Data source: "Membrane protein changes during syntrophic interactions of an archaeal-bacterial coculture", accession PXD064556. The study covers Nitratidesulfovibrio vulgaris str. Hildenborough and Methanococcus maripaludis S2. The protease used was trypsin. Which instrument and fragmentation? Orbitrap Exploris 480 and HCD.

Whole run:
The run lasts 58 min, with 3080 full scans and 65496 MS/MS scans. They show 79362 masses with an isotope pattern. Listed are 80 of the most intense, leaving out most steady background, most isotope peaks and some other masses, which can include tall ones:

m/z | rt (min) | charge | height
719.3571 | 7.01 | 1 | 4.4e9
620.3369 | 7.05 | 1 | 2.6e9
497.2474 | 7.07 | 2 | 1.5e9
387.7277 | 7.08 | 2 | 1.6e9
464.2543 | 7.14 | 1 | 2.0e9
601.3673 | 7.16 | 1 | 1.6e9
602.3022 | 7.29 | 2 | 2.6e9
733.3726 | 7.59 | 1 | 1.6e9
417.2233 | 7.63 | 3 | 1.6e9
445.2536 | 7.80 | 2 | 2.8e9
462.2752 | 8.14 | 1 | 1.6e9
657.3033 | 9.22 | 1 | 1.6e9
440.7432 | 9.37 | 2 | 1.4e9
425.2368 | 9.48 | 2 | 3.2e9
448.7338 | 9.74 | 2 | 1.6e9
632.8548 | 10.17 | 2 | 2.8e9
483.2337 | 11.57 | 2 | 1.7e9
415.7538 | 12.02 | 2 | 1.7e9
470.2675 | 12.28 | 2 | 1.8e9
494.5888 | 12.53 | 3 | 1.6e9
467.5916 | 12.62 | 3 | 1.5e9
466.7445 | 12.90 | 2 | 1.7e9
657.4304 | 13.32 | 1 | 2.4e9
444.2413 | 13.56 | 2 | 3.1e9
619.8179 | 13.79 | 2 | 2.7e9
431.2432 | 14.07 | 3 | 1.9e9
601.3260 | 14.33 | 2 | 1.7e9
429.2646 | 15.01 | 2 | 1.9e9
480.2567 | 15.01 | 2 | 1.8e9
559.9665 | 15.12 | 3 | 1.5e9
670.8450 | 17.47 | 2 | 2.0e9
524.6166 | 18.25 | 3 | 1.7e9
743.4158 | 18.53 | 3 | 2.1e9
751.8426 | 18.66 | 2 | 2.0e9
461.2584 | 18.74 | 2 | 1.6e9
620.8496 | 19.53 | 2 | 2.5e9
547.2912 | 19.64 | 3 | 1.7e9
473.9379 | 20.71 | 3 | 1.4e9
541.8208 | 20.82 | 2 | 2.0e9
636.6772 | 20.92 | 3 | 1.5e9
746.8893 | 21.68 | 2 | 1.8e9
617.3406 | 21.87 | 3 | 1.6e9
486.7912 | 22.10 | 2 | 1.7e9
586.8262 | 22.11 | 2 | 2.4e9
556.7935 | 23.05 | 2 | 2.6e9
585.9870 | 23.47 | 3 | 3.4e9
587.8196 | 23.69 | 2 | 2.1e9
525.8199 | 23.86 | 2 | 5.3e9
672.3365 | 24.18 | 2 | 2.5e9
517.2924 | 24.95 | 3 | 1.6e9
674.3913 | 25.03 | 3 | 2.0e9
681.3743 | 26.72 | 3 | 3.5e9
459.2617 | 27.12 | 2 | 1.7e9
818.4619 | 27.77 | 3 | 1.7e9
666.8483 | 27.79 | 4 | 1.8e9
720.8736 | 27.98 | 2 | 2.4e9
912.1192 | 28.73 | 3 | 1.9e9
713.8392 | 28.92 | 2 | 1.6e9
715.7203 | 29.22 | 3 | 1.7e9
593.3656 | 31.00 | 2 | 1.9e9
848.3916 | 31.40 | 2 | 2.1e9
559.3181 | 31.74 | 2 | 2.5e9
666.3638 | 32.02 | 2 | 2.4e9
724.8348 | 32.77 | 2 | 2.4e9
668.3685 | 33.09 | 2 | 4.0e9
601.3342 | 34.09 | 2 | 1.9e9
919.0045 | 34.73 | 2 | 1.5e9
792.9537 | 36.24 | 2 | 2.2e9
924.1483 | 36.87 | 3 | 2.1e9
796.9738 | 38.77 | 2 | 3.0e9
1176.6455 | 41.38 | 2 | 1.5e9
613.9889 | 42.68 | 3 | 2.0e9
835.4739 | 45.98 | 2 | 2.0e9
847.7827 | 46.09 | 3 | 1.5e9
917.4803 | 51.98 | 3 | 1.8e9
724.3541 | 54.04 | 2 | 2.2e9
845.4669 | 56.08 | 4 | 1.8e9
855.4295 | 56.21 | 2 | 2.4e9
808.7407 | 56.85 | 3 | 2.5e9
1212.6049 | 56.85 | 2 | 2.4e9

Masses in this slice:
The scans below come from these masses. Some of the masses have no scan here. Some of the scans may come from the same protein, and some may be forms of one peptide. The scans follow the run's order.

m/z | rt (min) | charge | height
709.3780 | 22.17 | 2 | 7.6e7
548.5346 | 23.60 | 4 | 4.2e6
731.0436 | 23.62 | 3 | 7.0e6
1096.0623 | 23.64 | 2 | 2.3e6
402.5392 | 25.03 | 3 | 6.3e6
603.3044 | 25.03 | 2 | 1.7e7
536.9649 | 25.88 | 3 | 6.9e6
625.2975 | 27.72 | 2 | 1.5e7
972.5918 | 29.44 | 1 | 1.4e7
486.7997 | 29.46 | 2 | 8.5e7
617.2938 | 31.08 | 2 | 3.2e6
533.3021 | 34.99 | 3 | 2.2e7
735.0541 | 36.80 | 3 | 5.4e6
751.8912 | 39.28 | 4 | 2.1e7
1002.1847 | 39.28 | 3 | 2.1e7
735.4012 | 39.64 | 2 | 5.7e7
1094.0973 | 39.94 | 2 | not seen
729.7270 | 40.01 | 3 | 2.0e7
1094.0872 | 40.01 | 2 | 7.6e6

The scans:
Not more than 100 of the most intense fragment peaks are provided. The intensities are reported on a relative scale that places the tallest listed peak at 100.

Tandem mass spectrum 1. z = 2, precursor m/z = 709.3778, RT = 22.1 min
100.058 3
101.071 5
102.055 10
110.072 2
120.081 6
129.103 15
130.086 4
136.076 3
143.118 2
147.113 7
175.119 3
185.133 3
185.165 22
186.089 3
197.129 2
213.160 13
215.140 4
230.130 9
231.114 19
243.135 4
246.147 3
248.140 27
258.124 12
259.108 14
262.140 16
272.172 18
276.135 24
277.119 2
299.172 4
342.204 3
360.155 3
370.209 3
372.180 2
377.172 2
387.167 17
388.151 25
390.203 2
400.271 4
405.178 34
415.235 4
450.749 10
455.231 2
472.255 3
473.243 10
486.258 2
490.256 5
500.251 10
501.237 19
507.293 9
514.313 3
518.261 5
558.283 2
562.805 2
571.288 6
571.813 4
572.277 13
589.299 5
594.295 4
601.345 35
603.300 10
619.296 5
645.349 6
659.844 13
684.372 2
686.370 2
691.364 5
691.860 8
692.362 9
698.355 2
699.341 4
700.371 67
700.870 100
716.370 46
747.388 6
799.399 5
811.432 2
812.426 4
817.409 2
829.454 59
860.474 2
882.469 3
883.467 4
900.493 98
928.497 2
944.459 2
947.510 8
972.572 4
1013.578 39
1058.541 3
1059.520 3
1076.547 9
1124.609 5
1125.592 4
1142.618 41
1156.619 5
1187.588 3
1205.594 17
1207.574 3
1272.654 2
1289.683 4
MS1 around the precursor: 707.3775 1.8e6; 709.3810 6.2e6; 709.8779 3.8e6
Peptide call: VLEESLKELDDK
Probability: 99%
Protein: Glycine--tRNA ligase (glyS, Q6M0Q7)
Marked peaks: {"precursor-NH3++": 700.87, "precursor-H2O++": 700.37, "a2": 185.17, "y10": 1205.59, "y2": 262.14, "y1-H2O": 129.10, "b2": 213.16, "y11++": 659.84, "y10++": 603.30, "imm E": 102.06, "y9": 1076.55, "y8": 947.51, "y1": 147.11, "y6": 747.39, "y5": 619.30, "b10": 1156.62, "y4": 490.26, "y10-H2O++": 594.30, "y1-NH3": 130.09, "y10-H2O": 1187.59, "y9-H2O": 1058.54, "b3": 342.20, "y9-NH3": 1059.52, "y7": 860.47, "b8": 928.50, "b5": 558.28, "y3": 377.17, "int KELD": 486.26, "int LEE": 372.18}
Probably co-isolated: QFEIALDSNKPR (2+, m/z 709.38): y1 175.12, y2 272.17, b2 276.14, y3 400.27, b3 405.18, y4 514.31, b4 518.26, b5 589.30, y5 601.35, y6 716.37, b7 817.41, y7 829.45, y8 900.49, y9 1013.58, y10 1142.62, y11 1289.68

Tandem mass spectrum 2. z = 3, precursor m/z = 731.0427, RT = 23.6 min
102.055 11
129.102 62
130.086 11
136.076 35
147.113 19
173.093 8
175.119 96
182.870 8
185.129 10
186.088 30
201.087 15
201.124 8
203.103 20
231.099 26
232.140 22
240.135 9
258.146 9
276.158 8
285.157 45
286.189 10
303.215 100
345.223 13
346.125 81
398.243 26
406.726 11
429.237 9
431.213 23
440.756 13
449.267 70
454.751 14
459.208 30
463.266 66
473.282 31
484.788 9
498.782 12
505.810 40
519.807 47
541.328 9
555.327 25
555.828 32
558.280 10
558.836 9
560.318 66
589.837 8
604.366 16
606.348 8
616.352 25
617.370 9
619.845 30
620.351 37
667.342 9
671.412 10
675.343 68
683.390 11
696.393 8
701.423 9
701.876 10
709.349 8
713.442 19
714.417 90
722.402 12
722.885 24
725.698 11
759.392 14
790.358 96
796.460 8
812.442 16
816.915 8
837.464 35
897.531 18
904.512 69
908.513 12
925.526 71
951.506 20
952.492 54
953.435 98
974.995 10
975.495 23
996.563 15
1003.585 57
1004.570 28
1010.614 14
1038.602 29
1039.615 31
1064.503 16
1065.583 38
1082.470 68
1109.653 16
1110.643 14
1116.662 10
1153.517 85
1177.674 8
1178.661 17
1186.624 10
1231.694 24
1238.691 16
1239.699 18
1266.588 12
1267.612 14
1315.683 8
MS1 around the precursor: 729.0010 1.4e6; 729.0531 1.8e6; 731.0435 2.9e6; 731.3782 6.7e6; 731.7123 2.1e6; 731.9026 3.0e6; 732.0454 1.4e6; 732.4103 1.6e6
Peptide call: NKLRENGLIAEYDDSGAIGR
Probability: 99%
Protein: Glycine--tRNA ligase (glyS, Q6M0Q7)
Marked peaks: {"y9": 953.44, "y8": 790.36, "y1": 175.12, "y11": 1153.52, "b8": 925.53, "y10": 1082.47, "y7": 675.34, "y6": 560.32, "b8++": 463.27, "b9++": 519.81, "int NGL": 285.16, "b11++ isotope": 620.35, "imm Y": 136.08, "b10++ isotope": 555.83, "y5": 473.28, "b11++": 619.85, "b9": 1038.60, "int NGLI": 398.24, "b10++": 555.33, "y2": 232.14, "a8": 897.53, "b11 isotope": 1239.70, "b7": 812.44, "b10": 1109.65, "b11": 1238.69, "b8-NH3++": 454.75, "a9": 1010.61, "y3": 345.22, "y12": 1266.59, "imm E": 102.06, "b7++": 406.73, "y18++": 975.00}
Probably co-isolated: TEDIVNSVSKLEK (2+, m/z 731.39): y1 147.11, b2 231.10, y2 276.16, b3 346.13, b4 459.21, b5 558.28, y5 604.37, y8 904.51, y9 1003.59, y10 1116.66, y11 1231.69, b12 1315.68

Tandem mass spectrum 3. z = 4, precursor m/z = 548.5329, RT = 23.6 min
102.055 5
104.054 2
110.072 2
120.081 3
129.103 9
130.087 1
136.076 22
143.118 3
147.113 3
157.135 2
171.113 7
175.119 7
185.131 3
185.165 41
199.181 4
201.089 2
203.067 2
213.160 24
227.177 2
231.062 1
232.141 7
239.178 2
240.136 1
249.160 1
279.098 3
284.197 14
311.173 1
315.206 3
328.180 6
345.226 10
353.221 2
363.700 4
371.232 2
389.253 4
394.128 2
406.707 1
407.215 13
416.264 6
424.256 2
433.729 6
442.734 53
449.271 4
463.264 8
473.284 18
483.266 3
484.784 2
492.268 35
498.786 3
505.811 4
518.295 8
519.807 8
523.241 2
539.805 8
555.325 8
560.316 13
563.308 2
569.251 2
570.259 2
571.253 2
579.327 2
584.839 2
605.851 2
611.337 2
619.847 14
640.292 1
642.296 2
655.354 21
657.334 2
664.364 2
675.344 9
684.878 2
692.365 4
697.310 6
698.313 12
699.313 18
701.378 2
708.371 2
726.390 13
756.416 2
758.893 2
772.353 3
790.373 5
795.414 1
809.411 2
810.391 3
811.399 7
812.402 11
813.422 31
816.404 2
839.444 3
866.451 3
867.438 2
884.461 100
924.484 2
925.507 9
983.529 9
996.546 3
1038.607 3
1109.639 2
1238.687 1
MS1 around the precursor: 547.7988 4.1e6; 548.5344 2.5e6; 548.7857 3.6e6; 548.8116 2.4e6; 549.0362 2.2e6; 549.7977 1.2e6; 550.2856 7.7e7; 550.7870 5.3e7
Same neutral mass as scan 2, in a different charge state and at about the same time. The peaks in common include scan 2's b11++, y1, y2, y3, y5, y6, y7 and y8.
Peptide call: NKLRENGLIAEYDDSGAIGR
Probability: 99%
Protein: Glycine--tRNA ligase (glyS, Q6M0Q7)
Marked peaks: {"imm Y": 136.08, "y5": 473.28, "b11++": 619.85, "int GLI": 284.20, "y6": 560.32, "y3": 345.23, "y7": 675.34, "b9++": 519.81, "b10++": 555.33, "b8++": 463.26, "y1": 175.12, "y2": 232.14, "y4": 416.26, "y8": 790.37, "imm E": 102.06, "b9": 1038.61, "y8-H2O": 772.35, "b13++": 758.89, "y7-H2O": 657.33, "b10": 1109.64, "b11-NH3++": 611.34, "int YDD": 394.13, "b12++": 701.38, "b14++": 816.40, "b11": 1238.69, "b7-NH3": 795.41}

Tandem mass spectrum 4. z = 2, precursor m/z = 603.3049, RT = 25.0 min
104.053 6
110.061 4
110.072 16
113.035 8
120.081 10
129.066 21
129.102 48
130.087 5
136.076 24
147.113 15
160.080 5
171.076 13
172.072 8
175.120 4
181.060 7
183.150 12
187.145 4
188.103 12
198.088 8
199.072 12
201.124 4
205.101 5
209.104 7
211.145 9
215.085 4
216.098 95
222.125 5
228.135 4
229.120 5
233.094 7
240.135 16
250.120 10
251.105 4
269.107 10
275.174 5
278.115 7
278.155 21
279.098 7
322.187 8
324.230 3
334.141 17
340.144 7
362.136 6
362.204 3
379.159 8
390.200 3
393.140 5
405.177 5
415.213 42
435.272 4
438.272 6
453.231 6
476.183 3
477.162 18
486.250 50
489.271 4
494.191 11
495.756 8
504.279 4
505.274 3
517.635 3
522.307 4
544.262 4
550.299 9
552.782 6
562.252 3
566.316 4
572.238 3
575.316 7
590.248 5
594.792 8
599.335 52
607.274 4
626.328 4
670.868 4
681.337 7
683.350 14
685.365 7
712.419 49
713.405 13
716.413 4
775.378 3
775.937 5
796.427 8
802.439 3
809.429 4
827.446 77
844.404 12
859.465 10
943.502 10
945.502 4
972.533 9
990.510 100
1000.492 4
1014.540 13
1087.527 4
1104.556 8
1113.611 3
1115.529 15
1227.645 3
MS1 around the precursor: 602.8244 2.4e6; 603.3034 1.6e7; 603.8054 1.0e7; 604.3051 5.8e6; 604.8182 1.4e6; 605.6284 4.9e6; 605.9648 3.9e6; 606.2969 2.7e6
Peptide call: TNYDLLAHMK
Probability: 99%
Protein: Glycine--tRNA ligase (glyS, Q6M0Q7)
Marked peaks: {"y8": 990.51, "b2": 216.10, "y7": 827.45, "y5": 599.34, "y4": 486.25, "y6": 712.42, "y1-H2O": 129.10, "y3": 415.21, "imm Y": 136.08, "y2": 278.16, "b4-NH3": 477.16, "imm H": 110.07, "y1": 147.11, "a2": 188.10, "b2-NH3": 199.07, "b4": 494.19, "int NY-CO": 250.12, "int HM": 269.11, "y8++": 495.76, "int LAH": 322.19, "precursor-NH3++": 594.79, "b3": 379.16, "y9": 1104.56, "b2-H2O": 198.09, "int YD": 279.10, "int AH": 209.10, "int NY": 278.12, "int AHM": 340.14, "y9++": 552.78, "imm M": 104.05, "b3-NH3": 362.14, "int LAHM": 453.23, "y1-NH3": 130.09, "int DL": 229.12, "b5-NH3": 590.25, "int NYD": 393.14, "int LLAH": 435.27, "y9-NH3++": 544.26, "y9-NH3": 1087.53, "b5": 607.27, "y7-H2O": 809.43, "int YD-CO": 251.11, "int DL-CO": 201.12, "b4-H2O": 476.18}

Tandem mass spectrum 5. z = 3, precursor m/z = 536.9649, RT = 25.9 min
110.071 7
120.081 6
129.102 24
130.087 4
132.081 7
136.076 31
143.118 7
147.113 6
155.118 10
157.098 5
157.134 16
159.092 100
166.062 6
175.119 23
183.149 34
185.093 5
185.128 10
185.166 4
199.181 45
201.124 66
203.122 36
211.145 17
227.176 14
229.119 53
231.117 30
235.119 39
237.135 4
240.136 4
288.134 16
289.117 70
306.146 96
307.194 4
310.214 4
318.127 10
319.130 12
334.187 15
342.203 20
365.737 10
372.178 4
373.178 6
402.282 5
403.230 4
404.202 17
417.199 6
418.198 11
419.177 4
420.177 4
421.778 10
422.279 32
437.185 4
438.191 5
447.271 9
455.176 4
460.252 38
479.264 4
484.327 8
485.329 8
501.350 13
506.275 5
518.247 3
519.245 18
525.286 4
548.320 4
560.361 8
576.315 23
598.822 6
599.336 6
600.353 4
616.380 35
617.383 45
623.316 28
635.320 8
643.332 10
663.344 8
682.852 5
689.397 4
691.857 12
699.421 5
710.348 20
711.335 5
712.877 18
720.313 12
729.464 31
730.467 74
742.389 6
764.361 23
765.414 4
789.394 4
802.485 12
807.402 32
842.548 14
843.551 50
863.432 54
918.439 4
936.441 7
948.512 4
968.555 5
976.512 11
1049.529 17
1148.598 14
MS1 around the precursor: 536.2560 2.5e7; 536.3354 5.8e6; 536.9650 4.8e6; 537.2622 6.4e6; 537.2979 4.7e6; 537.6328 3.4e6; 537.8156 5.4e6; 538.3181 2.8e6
Peptide call: IIPHVIEPSYGIDR
Probability: 99%
Protein: Glycine--tRNA ligase (glyS, Q6M0Q7)
Marked peaks: {"a2": 199.18, "y4": 460.25, "y7": 807.40, "imm Y": 136.08, "y5": 623.32, "y1": 175.12, "int PHVIE": 576.32, "y6": 710.35, "y9": 1049.53, "y7++": 404.20, "int PHV": 334.19, "b2": 227.18, "y10": 1148.60, "b7": 802.49, "y12++": 691.86, "y11++": 643.33, "int IPHV": 447.27, "b5": 560.36, "imm H": 110.07, "y8": 936.44, "b9-H2O": 968.56, "y12-H2O++": 682.85, "y7-H2O": 789.39, "y3": 403.23, "int HVIE": 479.26, "y8-H2O": 918.44}
Probably co-isolated: DIIIDVVKR (2+, m/z 535.83): b2 229.12, b3 342.20, y3 402.28, y4 501.35, y5 616.38, y6 729.46, y7 842.55

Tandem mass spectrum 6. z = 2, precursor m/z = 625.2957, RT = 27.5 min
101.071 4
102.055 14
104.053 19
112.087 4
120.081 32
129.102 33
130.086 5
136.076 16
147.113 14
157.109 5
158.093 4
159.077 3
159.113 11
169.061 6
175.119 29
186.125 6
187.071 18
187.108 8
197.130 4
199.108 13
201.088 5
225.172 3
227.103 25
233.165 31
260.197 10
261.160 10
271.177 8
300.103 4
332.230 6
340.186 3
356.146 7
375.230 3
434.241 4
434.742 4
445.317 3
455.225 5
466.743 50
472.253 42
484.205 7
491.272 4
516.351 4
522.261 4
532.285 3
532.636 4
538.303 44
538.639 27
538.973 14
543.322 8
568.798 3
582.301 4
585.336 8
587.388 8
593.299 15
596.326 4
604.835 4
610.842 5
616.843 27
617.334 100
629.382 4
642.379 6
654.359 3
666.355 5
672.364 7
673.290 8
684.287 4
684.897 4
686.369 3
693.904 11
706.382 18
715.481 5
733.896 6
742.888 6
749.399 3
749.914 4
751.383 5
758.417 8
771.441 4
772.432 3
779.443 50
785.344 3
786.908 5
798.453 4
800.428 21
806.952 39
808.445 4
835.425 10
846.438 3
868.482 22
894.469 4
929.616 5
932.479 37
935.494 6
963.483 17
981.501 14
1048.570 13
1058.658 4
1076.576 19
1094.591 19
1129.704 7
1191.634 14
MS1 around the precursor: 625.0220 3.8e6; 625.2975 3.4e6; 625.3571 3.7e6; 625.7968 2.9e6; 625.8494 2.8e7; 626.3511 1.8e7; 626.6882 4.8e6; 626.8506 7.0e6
Peptide call: EGMPEIAM[Oxidation]DLK
Probability: 99%
Protein: Glycine--tRNA ligase (glyS, Q6M0Q7)
Marked peaks: {"y8++": 466.74, "y8": 932.48, "y1-H2O": 129.10, "y8-CH4SO": 868.48, "imm M": 104.05, "b2": 187.07, "y6": 706.38, "y5": 593.30, "y1": 147.11, "a1": 102.06, "y2": 260.20, "y7": 835.43, "b2-H2O": 169.06, "y1-NH3": 130.09, "y8-CH4SO++": 434.74, "y4": 522.26, "b3-H2O": 300.10, "a2": 159.08}
Probably co-isolated: RLSDISQYLR (2+, m/z 625.85): y1 175.12, b4 472.25, b5 585.34, y5 666.36, y6 779.44, b7 800.43, y7 894.47, y8 981.50, b9 1076.58, y9 1094.59

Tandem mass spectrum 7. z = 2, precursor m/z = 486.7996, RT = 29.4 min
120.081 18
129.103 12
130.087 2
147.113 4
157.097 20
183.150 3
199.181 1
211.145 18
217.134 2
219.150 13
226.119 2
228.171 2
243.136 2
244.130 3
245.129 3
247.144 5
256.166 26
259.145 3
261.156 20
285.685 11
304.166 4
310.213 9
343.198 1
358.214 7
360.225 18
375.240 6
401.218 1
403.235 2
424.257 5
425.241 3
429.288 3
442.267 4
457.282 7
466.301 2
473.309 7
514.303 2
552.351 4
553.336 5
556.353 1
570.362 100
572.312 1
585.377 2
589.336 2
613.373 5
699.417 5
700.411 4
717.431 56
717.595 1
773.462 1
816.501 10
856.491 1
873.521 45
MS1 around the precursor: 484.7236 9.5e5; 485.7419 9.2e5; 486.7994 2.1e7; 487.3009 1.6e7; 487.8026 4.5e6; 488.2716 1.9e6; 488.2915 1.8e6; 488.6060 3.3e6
Peptide call: VGVFPLVNK
Probability: 99%
Protein: Glycine--tRNA ligase (glyS, Q6M0Q7)
Marked peaks: {"y5": 570.36, "y6": 717.43, "y8": 873.52, "b3": 256.17, "y2": 261.16, "b2": 157.10, "int PL": 211.15, "y3": 360.23, "imm F": 120.08, "int VF-CO": 219.15, "a2": 129.10, "y5++": 285.69, "y7": 816.50, "int PLV": 310.21, "int FPL": 358.21, "y4": 473.31, "int VFPL": 457.28, "a4": 375.24, "int VF": 247.14, "int PLVN": 424.26, "y5-NH3": 553.34, "b6": 613.37, "y6-NH3": 700.41, "int GVF": 304.17, "y1": 147.11, "int PL-CO": 183.15, "y2-NH3": 244.13, "int FP": 245.13, "a3": 228.17, "a6": 585.38, "int FP-CO": 217.13, "y1-NH3": 130.09, "b4": 403.24, "y3-NH3": 343.20, "int GVFP": 401.22, "y8-NH3": 856.49}

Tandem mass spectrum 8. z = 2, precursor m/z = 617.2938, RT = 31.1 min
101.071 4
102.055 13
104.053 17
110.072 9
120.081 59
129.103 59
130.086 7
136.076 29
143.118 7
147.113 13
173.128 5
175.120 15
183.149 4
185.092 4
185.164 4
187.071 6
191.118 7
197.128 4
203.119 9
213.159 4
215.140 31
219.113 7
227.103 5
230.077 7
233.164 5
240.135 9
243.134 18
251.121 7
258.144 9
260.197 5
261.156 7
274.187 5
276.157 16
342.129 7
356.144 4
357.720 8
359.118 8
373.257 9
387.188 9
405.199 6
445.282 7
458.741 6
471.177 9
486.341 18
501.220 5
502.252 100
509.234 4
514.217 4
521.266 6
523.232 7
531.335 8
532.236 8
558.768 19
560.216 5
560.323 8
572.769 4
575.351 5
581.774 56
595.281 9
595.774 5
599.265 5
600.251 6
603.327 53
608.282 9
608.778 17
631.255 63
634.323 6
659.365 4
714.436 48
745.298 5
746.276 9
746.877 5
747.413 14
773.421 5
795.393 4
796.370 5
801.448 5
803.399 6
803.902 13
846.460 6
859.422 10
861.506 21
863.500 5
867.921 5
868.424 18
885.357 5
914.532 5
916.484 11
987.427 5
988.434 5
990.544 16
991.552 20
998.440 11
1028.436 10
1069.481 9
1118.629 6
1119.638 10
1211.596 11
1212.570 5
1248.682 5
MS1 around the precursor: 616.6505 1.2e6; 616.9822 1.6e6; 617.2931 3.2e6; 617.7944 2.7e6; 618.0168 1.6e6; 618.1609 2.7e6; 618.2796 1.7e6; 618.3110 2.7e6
Against scan 6, the neutral mass is about 16.00 Da lighter. Recurring here: that scan's b2, y1 and y2. Shifted by that mass, divided by the ion's charge: that scan's y8 to 916.48, y8++ to 458.74.
Peptide call: EGMPEIAMDLK
Probability: 85%
Protein: Glycine--tRNA ligase (glyS, Q6M0Q7)
Marked peaks: {"y1-H2O": 129.10, "imm M": 104.05, "precursor-NH3++": 608.78, "y1": 147.11, "a1": 102.06, "y8": 916.48, "precursor-H2O++": 608.28, "b10-H2O": 1069.48, "y1-NH3": 130.09, "b2": 187.07, "y8++": 458.74, "y2": 260.20}

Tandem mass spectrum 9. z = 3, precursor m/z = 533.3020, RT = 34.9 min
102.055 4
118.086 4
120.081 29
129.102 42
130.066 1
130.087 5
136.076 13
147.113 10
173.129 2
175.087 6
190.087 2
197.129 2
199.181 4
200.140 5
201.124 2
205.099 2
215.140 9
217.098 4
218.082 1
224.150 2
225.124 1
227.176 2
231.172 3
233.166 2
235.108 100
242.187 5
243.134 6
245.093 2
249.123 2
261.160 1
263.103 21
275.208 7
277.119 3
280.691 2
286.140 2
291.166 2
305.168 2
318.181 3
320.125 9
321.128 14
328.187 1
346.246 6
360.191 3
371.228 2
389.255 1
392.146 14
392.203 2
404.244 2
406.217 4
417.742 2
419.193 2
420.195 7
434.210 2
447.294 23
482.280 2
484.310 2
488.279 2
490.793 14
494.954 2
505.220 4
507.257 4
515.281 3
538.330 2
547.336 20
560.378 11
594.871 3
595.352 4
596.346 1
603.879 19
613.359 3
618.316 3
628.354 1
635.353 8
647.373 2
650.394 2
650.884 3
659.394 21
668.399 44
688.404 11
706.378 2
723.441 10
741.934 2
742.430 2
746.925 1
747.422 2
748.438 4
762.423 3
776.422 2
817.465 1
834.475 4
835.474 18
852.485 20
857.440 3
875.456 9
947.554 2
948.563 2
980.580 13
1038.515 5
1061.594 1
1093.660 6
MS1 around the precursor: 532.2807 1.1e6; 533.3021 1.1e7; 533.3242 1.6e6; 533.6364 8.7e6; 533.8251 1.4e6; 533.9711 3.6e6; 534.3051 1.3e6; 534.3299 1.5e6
Peptide call: DFEILKEYLTAKK
Probability: 99%
Protein: Glycine--tRNA ligase (glyS, Q6M0Q7)
Marked peaks: {"a2": 235.11, "y11++": 668.40, "y1-H2O": 129.10, "imm F": 120.08, "y4": 447.29, "b2": 263.10, "y11-H2O++": 659.39, "y7": 852.49, "y9++": 547.34, "y10++": 603.88, "b3": 392.15, "y8++": 490.79, "imm Y": 136.08, "y8": 980.58, "y5": 560.38, "y6": 723.44, "y1": 147.11, "int LT": 215.14, "b7": 875.46, "y2": 275.21, "y3": 346.25, "int EI": 243.13, "y9": 1093.66, "int LK": 242.19, "b8": 1038.52, "y1-NH3": 130.09, "int AK": 200.14, "y7-H2O": 834.48, "int IL-CO": 199.18, "imm E": 102.06, "int FE": 277.12, "y10-H2O++": 594.87, "b5": 618.32, "b7-H2O": 857.44, "int FE-CO": 249.12, "b2-H2O": 245.09, "y9-H2O++": 538.33, "y4++": 224.15, "int LT-H2O": 197.13, "y8-NH3++": 482.28, "y12+++": 494.95, "y12++ isotope": 742.43, "int LKE": 371.23, "y12++": 741.93, "int IL": 227.18, "y7-H2O++": 417.74, "y5++": 280.69, "int EI-H2O": 225.12}

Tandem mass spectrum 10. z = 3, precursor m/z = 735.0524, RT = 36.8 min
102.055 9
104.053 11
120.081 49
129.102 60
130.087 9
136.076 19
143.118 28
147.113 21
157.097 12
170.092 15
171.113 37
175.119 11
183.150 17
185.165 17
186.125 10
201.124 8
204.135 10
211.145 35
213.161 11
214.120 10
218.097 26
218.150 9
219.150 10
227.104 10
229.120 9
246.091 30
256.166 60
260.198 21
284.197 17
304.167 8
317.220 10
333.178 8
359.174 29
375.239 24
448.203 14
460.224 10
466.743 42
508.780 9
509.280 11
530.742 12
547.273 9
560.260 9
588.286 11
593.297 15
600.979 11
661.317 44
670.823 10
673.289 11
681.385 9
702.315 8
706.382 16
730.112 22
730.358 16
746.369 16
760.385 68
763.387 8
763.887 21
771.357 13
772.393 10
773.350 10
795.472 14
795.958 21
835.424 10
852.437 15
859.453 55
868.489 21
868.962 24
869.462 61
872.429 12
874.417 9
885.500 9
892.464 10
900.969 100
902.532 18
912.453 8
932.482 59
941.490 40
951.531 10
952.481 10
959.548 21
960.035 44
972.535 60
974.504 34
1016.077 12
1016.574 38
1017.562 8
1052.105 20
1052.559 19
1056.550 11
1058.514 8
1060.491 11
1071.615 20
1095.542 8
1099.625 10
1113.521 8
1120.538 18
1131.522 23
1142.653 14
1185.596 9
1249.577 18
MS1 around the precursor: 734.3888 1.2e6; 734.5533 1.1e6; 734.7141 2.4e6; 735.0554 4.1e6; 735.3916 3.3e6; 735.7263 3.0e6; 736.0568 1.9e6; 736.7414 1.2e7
Against scan 6, the neutral mass is about 953.56 Da heavier. Shared peaks include scan 6's y1, y2, y5, y6, y7, y8 and y8++.
Peptide call: VGVFPLVNKEGMPEIAM[Oxidation]DLK
Probability: 90%
Protein: Glycine--tRNA ligase (glyS, Q6M0Q7)
Marked peaks: {"y16++": 900.97, "a2": 129.10, "b3": 256.17, "y8": 932.48, "imm F": 120.08, "y8++": 466.74, "y17++": 974.50, "y16-CH4SO++": 868.96, "y2": 260.20, "y1": 147.11, "y19++": 1052.56, "y11": 1249.58, "y10": 1120.54, "y6": 706.38, "y13++": 746.37, "y15++": 852.44, "y5": 593.30, "b2": 157.10, "imm M": 104.05, "int PEIAM[Oxidation]D": 673.29, "y16-NH3++": 892.46, "y7": 835.42, "imm E": 102.06, "y1-NH3": 130.09, "int GVF": 304.17}
Probably co-isolated: NMITGASQADAAVLVVNVDDAK (3+, m/z 734.71): y2 218.15, b2 246.09, y3 333.18, b3 359.17, y4 448.20, b4 460.22, y5 547.27, b6 588.29, y6 661.32, y7 760.39, y8 859.45, y9 972.54

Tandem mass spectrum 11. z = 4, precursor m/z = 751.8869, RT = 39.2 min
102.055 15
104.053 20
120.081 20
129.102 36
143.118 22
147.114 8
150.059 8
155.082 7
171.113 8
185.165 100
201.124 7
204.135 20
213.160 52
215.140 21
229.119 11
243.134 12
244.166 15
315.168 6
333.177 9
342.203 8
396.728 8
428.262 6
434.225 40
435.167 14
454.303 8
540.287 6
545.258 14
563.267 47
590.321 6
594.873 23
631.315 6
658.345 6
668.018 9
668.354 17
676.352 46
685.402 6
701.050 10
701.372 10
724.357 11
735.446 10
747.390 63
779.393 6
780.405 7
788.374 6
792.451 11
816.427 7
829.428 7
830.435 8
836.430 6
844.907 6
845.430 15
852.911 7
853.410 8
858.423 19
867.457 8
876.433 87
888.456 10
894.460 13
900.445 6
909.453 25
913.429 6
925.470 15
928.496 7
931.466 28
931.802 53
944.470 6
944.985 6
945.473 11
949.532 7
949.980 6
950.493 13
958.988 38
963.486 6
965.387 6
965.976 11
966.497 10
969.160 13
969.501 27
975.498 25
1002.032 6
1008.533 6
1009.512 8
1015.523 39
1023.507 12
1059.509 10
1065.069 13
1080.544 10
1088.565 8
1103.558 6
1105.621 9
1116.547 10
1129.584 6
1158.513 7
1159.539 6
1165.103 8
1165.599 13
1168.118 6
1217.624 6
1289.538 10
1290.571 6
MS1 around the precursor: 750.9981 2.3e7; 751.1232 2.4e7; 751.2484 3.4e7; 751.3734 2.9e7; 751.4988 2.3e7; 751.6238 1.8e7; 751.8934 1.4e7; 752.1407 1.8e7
Compared with scan 1, this peptide measures about 1586.78 Da heavier. Shared peaks include scan 1's b2, b3, b8 and y1.
Peptide call: VLEESLKELDDKKMEELVEALETEGK
Probability: 99%
Protein: Glycine--tRNA ligase (glyS, Q6M0Q7)
Marked peaks: {"a2": 185.17, "y8": 876.43, "y7": 747.39, "y24+++ isotope": 931.80, "b2": 213.16, "y5": 563.27, "y6": 676.35, "y4": 434.23, "b17++": 1015.52, "b16++": 958.99, "y1-H2O": 129.10, "y24+++": 931.47, "y25+++ isotope": 969.50, "y9": 975.50, "int LE-CO": 215.14, "y2": 204.14, "imm M": 104.05, "y8-H2O": 858.42, "y22+++": 845.43, "imm E": 102.06, "y5-H2O": 545.26, "b18++": 1065.07, "b15++": 894.46, "y25+++": 969.16, "b20++ isotope": 1165.60, "int LE": 243.13, "int LD": 229.12, "y23+++": 888.46, "y3": 333.18, "b3": 342.20, "y1": 147.11, "y15++": 867.46, "b20++": 1165.10, "b8": 928.50, "int SL": 201.12, "y21+++": 816.43, "y6-H2O": 658.35, "b16-H2O++": 949.98, "y3-H2O": 315.17, "b19++": 1129.58, "y11": 1217.62}

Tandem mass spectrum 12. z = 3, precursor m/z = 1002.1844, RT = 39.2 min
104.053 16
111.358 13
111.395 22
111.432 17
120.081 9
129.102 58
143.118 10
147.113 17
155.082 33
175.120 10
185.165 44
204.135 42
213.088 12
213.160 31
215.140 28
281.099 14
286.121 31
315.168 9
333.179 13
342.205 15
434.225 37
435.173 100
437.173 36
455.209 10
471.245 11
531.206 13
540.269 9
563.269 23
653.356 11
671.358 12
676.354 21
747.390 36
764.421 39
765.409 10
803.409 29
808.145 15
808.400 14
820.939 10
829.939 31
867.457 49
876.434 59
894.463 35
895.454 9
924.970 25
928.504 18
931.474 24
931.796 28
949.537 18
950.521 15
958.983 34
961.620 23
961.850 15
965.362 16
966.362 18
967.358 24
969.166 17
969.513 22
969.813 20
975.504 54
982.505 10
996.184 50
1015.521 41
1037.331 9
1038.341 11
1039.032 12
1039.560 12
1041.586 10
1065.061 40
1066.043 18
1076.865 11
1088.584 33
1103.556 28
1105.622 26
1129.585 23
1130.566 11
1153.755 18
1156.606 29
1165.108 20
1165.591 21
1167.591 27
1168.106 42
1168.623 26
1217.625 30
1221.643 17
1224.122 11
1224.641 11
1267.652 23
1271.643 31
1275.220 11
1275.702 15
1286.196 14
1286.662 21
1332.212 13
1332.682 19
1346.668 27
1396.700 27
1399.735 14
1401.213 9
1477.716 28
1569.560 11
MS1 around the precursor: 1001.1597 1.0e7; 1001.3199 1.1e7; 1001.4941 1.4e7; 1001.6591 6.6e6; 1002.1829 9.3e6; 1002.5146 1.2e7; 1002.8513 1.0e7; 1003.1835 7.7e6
Same neutral mass as scan 11, at another charge and at about the same time. Shared peaks include scan 11's y5, y6, y7, y8, y9, y11, y15++ and y25+++.
Peptide call: VLEESLKELDDKKMEELVEALETEGK
Probability: 99%
Protein: Glycine--tRNA ligase (glyS, Q6M0Q7)
Marked peaks: {"y8": 876.43, "y1-H2O": 129.10, "y9": 975.50, "precursor-H2O+++": 996.18, "y15++": 867.46, "a2": 185.17, "y2": 204.14, "b17++": 1015.52, "b18++": 1065.06, "b13++": 764.42, "y4": 434.23, "y7": 747.39, "b15++": 894.46, "b16++": 958.98, "y10": 1088.58, "b11": 1271.64, "b14++": 829.94, "b2": 213.16, "y11": 1217.63, "y14++": 803.41, "b10": 1156.61, "y13": 1477.72, "y19++": 1103.56, "y12": 1346.67, "y20++": 1167.59, "y24++": 1396.70, "y16++": 924.97, "y5": 563.27, "b19++": 1129.59, "y22++": 1267.65, "y6": 676.35, "b20++": 1165.11, "b8": 928.50, "y1": 147.11, "b21++": 1221.64, "y25+++": 969.17, "imm M": 104.05, "b3": 342.21, "b12": 1399.74, "y3": 333.18, "b6": 671.36, "y18++": 1039.03, "b4": 471.25, "b6-H2O": 653.36, "b9": 1041.59, "b14-H2O++": 820.94, "b24++": 1401.21, "y3-H2O": 315.17, "b5-H2O": 540.27}

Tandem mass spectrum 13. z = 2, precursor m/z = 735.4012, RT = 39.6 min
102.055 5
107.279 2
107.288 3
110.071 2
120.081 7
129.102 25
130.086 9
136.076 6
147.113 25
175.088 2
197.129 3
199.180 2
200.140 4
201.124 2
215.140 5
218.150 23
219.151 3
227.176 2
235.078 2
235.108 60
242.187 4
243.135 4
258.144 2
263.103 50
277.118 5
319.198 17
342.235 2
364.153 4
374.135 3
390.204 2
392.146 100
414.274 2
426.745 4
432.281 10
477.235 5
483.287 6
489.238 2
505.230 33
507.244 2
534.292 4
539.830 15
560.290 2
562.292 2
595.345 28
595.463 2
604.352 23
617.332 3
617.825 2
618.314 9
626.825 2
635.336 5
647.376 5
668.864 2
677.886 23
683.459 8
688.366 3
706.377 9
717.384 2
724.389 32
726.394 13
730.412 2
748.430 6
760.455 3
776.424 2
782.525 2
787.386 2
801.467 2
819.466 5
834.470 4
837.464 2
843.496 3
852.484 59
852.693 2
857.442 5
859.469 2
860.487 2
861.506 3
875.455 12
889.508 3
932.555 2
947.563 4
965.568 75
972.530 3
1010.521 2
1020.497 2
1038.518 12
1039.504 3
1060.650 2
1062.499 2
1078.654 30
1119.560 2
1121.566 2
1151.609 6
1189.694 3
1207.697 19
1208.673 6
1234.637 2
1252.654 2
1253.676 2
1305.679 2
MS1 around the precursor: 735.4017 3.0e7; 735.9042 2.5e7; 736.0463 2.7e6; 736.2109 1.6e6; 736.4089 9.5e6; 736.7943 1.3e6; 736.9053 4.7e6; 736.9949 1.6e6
Relative to scan 9, the neutral mass is about 128.10 Da lighter. The peaks in common include that scan's b2, b3, b5, b7, b8 and y1. Moved by the same mass: scan 9's y3 to 218.15 (y2 here), y4 to 319.20 (y3 here), y5 to 432.28 (y4 here), y6 to 595.35 (y5 here), y7 to 724.39 (y6 here).
Peptide call: DFEILKEYLTAK
Probability: 99%
Protein: Glycine--tRNA ligase (glyS, Q6M0Q7)
Marked peaks: {"b3": 392.15, "y8": 965.57, "a2": 235.11, "y7": 852.48, "b2": 263.10, "b4": 505.23, "y6": 724.39, "y9": 1078.65, "y5": 595.35, "y1": 147.11, "y1-H2O": 129.10, "y2": 218.15, "y10++": 604.35, "y11++": 677.89, "y10": 1207.70, "y3": 319.20, "y9++": 539.83, "precursor-H2O++": 726.39, "b7": 875.46, "b8": 1038.52, "y4": 432.28, "y6-H2O": 706.38, "y1-NH3": 130.09, "b5": 618.31, "imm F": 120.08, "imm Y": 136.08, "y8++": 483.29, "b9": 1151.61, "b7-H2O": 857.44, "int LT": 215.14, "a4": 477.24, "int FE": 277.12, "imm E": 102.06, "int LKEY": 534.29, "int EI": 243.14, "y7++": 426.75, "y2-H2O": 200.14, "int LK": 242.19, "y7-H2O": 834.47, "y8-H2O": 947.56, "a3": 364.15, "b3-H2O": 374.14, "y2 isotope": 219.15, "y10-H2O": 1189.69, "int LT-H2O": 197.13, "b10": 1252.65, "int FEI": 390.20, "a8": 1010.52, "b11-H2O": 1305.68, "y4-H2O": 414.27, "b10-H2O": 1234.64, "y9-H2O": 1060.65, "y2-NH3": 201.12, "b10++": 626.83, "int IL-CO": 199.18, "int KE": 258.14, "b10-H2O++": 617.83, "b8-H2O": 1020.50, "int IL": 227.18, "int EYLT": 507.24}

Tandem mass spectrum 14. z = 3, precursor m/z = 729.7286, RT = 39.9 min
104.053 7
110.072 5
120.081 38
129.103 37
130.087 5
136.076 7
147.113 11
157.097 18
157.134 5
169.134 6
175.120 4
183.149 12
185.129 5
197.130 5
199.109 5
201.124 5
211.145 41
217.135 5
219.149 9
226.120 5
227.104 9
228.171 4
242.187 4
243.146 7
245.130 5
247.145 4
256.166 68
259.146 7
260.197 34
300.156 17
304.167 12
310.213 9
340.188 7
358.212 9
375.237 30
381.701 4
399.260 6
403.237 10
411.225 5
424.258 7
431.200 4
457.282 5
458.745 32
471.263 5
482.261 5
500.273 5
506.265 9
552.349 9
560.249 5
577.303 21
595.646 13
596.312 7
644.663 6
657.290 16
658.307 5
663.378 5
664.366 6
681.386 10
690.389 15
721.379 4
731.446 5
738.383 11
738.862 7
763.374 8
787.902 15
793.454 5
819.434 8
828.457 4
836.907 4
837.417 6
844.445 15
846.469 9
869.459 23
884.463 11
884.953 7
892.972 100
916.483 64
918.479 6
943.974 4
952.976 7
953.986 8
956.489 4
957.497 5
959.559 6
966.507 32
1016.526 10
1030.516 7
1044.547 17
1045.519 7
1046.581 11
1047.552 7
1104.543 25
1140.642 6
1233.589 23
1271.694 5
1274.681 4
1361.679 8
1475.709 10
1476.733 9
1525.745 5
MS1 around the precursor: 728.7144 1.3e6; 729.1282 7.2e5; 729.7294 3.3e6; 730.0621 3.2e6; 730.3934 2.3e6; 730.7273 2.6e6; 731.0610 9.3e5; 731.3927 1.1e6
Against scan 10, this peptide measures about 15.97 Da lighter. Shared peaks include scan 10's b2, b3, y1 and y2. Shifted by that mass, divided by the ion's charge: that scan's y7 to 819.43, y10 to 1104.54, y11 to 1233.59, y15++ to 844.45, y16++ to 892.97.
Peptide call: VGVFPLVNKEGMPEIAMDLK
Probability: 99%
Protein: Glycine--tRNA ligase (glyS, Q6M0Q7)
Marked peaks: {"y16++": 892.97, "b3": 256.17, "y8": 916.48, "int PL": 211.15, "imm F": 120.08, "a2": 129.10, "y2": 260.20, "y8++": 458.75, "y17++": 966.51, "a4": 375.24, "y10": 1104.54, "y11": 1233.59, "y5": 577.30, "b2": 157.10, "y19++": 1044.55, "int PEIAMD": 657.29, "y14++": 787.90, "y6": 690.39, "y15++": 844.45, "int GVF": 304.17, "int PL-CO": 183.15, "y16-NH3++": 884.46, "y1": 147.11, "y13": 1475.71, "b4": 403.24, "int FPL": 358.21, "int PE": 227.10, "y4": 506.27, "int VF-CO": 219.15, "int PLV": 310.21, "int PLVNK": 552.35, "y7": 819.43, "y12": 1361.68, "int PLVN": 424.26, "int NK": 243.15, "int PEI": 340.19, "imm M": 104.05, "b11": 1140.64, "b12": 1271.69, "y1-NH3": 130.09, "int PEIA": 411.23, "int FP-CO": 217.14, "y17-H2O++": 957.50, "int IA": 185.13, "int VFPL": 457.28, "int FP": 245.13, "int IA-CO": 157.13, "int PE-CO": 199.11, "int IAMD": 431.20, "int VF": 247.15, "y2-H2O": 242.19, "a3": 228.17}

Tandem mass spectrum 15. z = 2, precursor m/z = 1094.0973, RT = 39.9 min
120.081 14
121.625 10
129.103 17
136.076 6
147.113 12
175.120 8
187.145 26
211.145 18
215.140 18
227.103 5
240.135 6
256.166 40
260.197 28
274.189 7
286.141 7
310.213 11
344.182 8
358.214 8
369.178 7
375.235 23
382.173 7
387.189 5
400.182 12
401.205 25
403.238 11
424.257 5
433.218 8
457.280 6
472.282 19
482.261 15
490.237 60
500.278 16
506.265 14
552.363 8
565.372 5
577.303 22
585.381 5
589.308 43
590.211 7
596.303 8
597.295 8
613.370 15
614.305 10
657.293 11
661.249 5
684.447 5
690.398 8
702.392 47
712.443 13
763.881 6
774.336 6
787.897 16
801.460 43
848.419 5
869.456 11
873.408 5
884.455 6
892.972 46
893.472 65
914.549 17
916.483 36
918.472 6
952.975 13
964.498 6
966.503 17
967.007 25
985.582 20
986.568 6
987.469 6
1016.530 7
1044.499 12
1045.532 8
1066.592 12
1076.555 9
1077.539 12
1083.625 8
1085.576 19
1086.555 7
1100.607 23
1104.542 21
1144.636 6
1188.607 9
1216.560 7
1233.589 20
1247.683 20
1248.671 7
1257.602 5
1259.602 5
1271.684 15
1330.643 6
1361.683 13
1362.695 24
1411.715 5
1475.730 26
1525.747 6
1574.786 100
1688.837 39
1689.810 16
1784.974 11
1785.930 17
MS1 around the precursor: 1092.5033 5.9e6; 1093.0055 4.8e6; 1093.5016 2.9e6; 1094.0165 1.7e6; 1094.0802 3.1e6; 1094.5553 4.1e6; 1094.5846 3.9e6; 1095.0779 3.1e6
The same neutral mass as scan 14, at another charge and at about the same time. The peaks in common include that scan's y8, y10, y11, y12, y13, y14++, y16++ and y17++.
Peptide call: VGVFPLVNKEGMPEIAMDLK
Probability: 90%
Protein: Glycine--tRNA ligase (glyS, Q6M0Q7)
Marked peaks: {"y14": 1574.79, "y16++ isotope": 893.47, "y16++": 892.97, "b3": 256.17, "y8": 916.48, "y2": 260.20, "y13": 1475.73, "y17++ isotope": 967.01, "y5": 577.30, "y10": 1104.54, "y11": 1233.59, "precursor-NH3++": 1085.58, "a2": 129.10, "y17++": 966.50, "y14++": 787.90, "b12": 1271.68, "b6": 613.37, "y4": 506.27, "imm F": 120.08, "y12": 1361.68, "b7": 712.44, "y1": 147.11, "b10-NH3": 1066.59, "int PLV": 310.21, "b4": 403.24, "int PEIAMD": 657.29, "b10": 1083.63, "int FPL": 358.21, "y11-NH3": 1216.56, "y16-NH3++": 884.46, "int VFPL": 457.28, "b18++": 964.50, "int PLVN": 424.26, "a7": 684.45, "a6": 585.38}

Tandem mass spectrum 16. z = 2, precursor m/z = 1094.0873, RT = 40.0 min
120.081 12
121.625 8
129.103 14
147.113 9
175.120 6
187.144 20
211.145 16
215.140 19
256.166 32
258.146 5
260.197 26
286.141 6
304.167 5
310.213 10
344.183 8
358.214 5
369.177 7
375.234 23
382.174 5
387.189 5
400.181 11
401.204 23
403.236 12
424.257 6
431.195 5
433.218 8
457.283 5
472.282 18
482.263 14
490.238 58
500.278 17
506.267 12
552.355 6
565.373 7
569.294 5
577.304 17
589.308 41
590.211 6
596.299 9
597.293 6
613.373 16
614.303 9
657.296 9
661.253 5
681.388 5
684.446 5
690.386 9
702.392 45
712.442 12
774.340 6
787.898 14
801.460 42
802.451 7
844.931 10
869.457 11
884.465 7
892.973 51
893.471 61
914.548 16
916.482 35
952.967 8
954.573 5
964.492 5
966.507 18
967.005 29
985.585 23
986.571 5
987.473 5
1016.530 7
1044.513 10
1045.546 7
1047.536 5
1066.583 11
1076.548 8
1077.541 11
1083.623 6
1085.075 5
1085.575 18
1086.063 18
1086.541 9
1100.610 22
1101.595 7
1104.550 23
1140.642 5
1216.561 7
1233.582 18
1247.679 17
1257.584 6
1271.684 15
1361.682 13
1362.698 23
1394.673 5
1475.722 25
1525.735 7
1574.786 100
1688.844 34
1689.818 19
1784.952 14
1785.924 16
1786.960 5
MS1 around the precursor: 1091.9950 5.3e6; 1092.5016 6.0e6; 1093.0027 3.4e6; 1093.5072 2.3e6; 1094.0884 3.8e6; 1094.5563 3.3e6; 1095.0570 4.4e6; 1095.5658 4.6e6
The same neutral mass as scan 14, at another charge and at about the same time. Recurring here: scan 14's y8, y10, y11, y12, y13, y14++, y16++ and y17++.
Peptide call: VGVFPLVNKEGMPEIAMDLK
Probability: 99%
Protein: Glycine--tRNA ligase (glyS, Q6M0Q7)
Marked peaks: {"y14": 1574.79, "y16++ isotope": 893.47, "y16++": 892.97, "y8": 916.48, "b3": 256.17, "y17++ isotope": 967.01, "y2": 260.20, "y13": 1475.72, "y10": 1104.55, "precursor-NH3++": 1085.58, "y17++": 966.51, "y11": 1233.58, "y5": 577.30, "b6": 613.37, "b12": 1271.68, "a2": 129.10, "y14++": 787.90, "y16": 1784.95, "y12": 1361.68, "b7": 712.44, "imm F": 120.08, "y4": 506.27, "b4": 403.24, "b10-NH3": 1066.58, "int PLV": 310.21, "y1": 147.11, "y6": 690.39, "int PEIAMD": 657.30, "y10-H2O": 1086.54, "y16-NH3++": 884.47, "y11-NH3": 1216.56, "b10": 1083.62, "int PLVNK": 552.36, "int PLVN": 424.26, "y9": 1047.54, "int GVF": 304.17, "b18++": 964.49, "b11": 1140.64, "precursor-H2O++": 1085.08, "int VFPL": 457.28, "int FPL": 358.21, "int IAMD": 431.20, "b9": 954.57, "a7": 684.45}

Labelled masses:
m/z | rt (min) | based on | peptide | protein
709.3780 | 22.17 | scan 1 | VLEESLKELDDK | glyS
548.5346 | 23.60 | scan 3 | NKLRENGLIAEYDDSGAIGR | glyS
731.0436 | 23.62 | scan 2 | NKLRENGLIAEYDDSGAIGR | glyS
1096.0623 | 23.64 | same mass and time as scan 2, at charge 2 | NKLRENGLIAEYDDSGAIGR | glyS
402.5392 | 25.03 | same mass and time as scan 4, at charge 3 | TNYDLLAHMK | glyS
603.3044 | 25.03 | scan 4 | TNYDLLAHMK | glyS
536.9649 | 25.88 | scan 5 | IIPHVIEPSYGIDR | glyS
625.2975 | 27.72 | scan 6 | EGMPEIAM[Oxidation]DLK | glyS
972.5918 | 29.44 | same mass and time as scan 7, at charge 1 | VGVFPLVNK | glyS
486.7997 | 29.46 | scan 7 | VGVFPLVNK | glyS
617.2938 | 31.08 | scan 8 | EGMPEIAMDLK | glyS
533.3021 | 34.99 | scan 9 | DFEILKEYLTAKK | glyS
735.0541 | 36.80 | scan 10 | VGVFPLVNKEGMPEIAM[Oxidation]DLK | glyS
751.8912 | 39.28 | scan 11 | VLEESLKELDDKKMEELVEALETEGK | glyS
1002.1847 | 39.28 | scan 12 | VLEESLKELDDKKMEELVEALETEGK | glyS
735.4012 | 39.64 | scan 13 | DFEILKEYLTAK | glyS
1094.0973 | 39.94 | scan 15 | VGVFPLVNKEGMPEIAMDLK | glyS
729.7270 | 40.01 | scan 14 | VGVFPLVNKEGMPEIAMDLK | glyS
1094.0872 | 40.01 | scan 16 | VGVFPLVNKEGMPEIAMDLK | glyS

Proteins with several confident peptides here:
- Scans 1, 2, 3, 4, 5, 6, 7, 8, 9, 10, 11, 12, 13, 14, 15 and 16: 10 peptides of Glycine--tRNA ligase (glyS, Q6M0Q7). These scans cover residues 335-344, 384-409, 418-430, 440-453 and 483-522 of its 574 residues.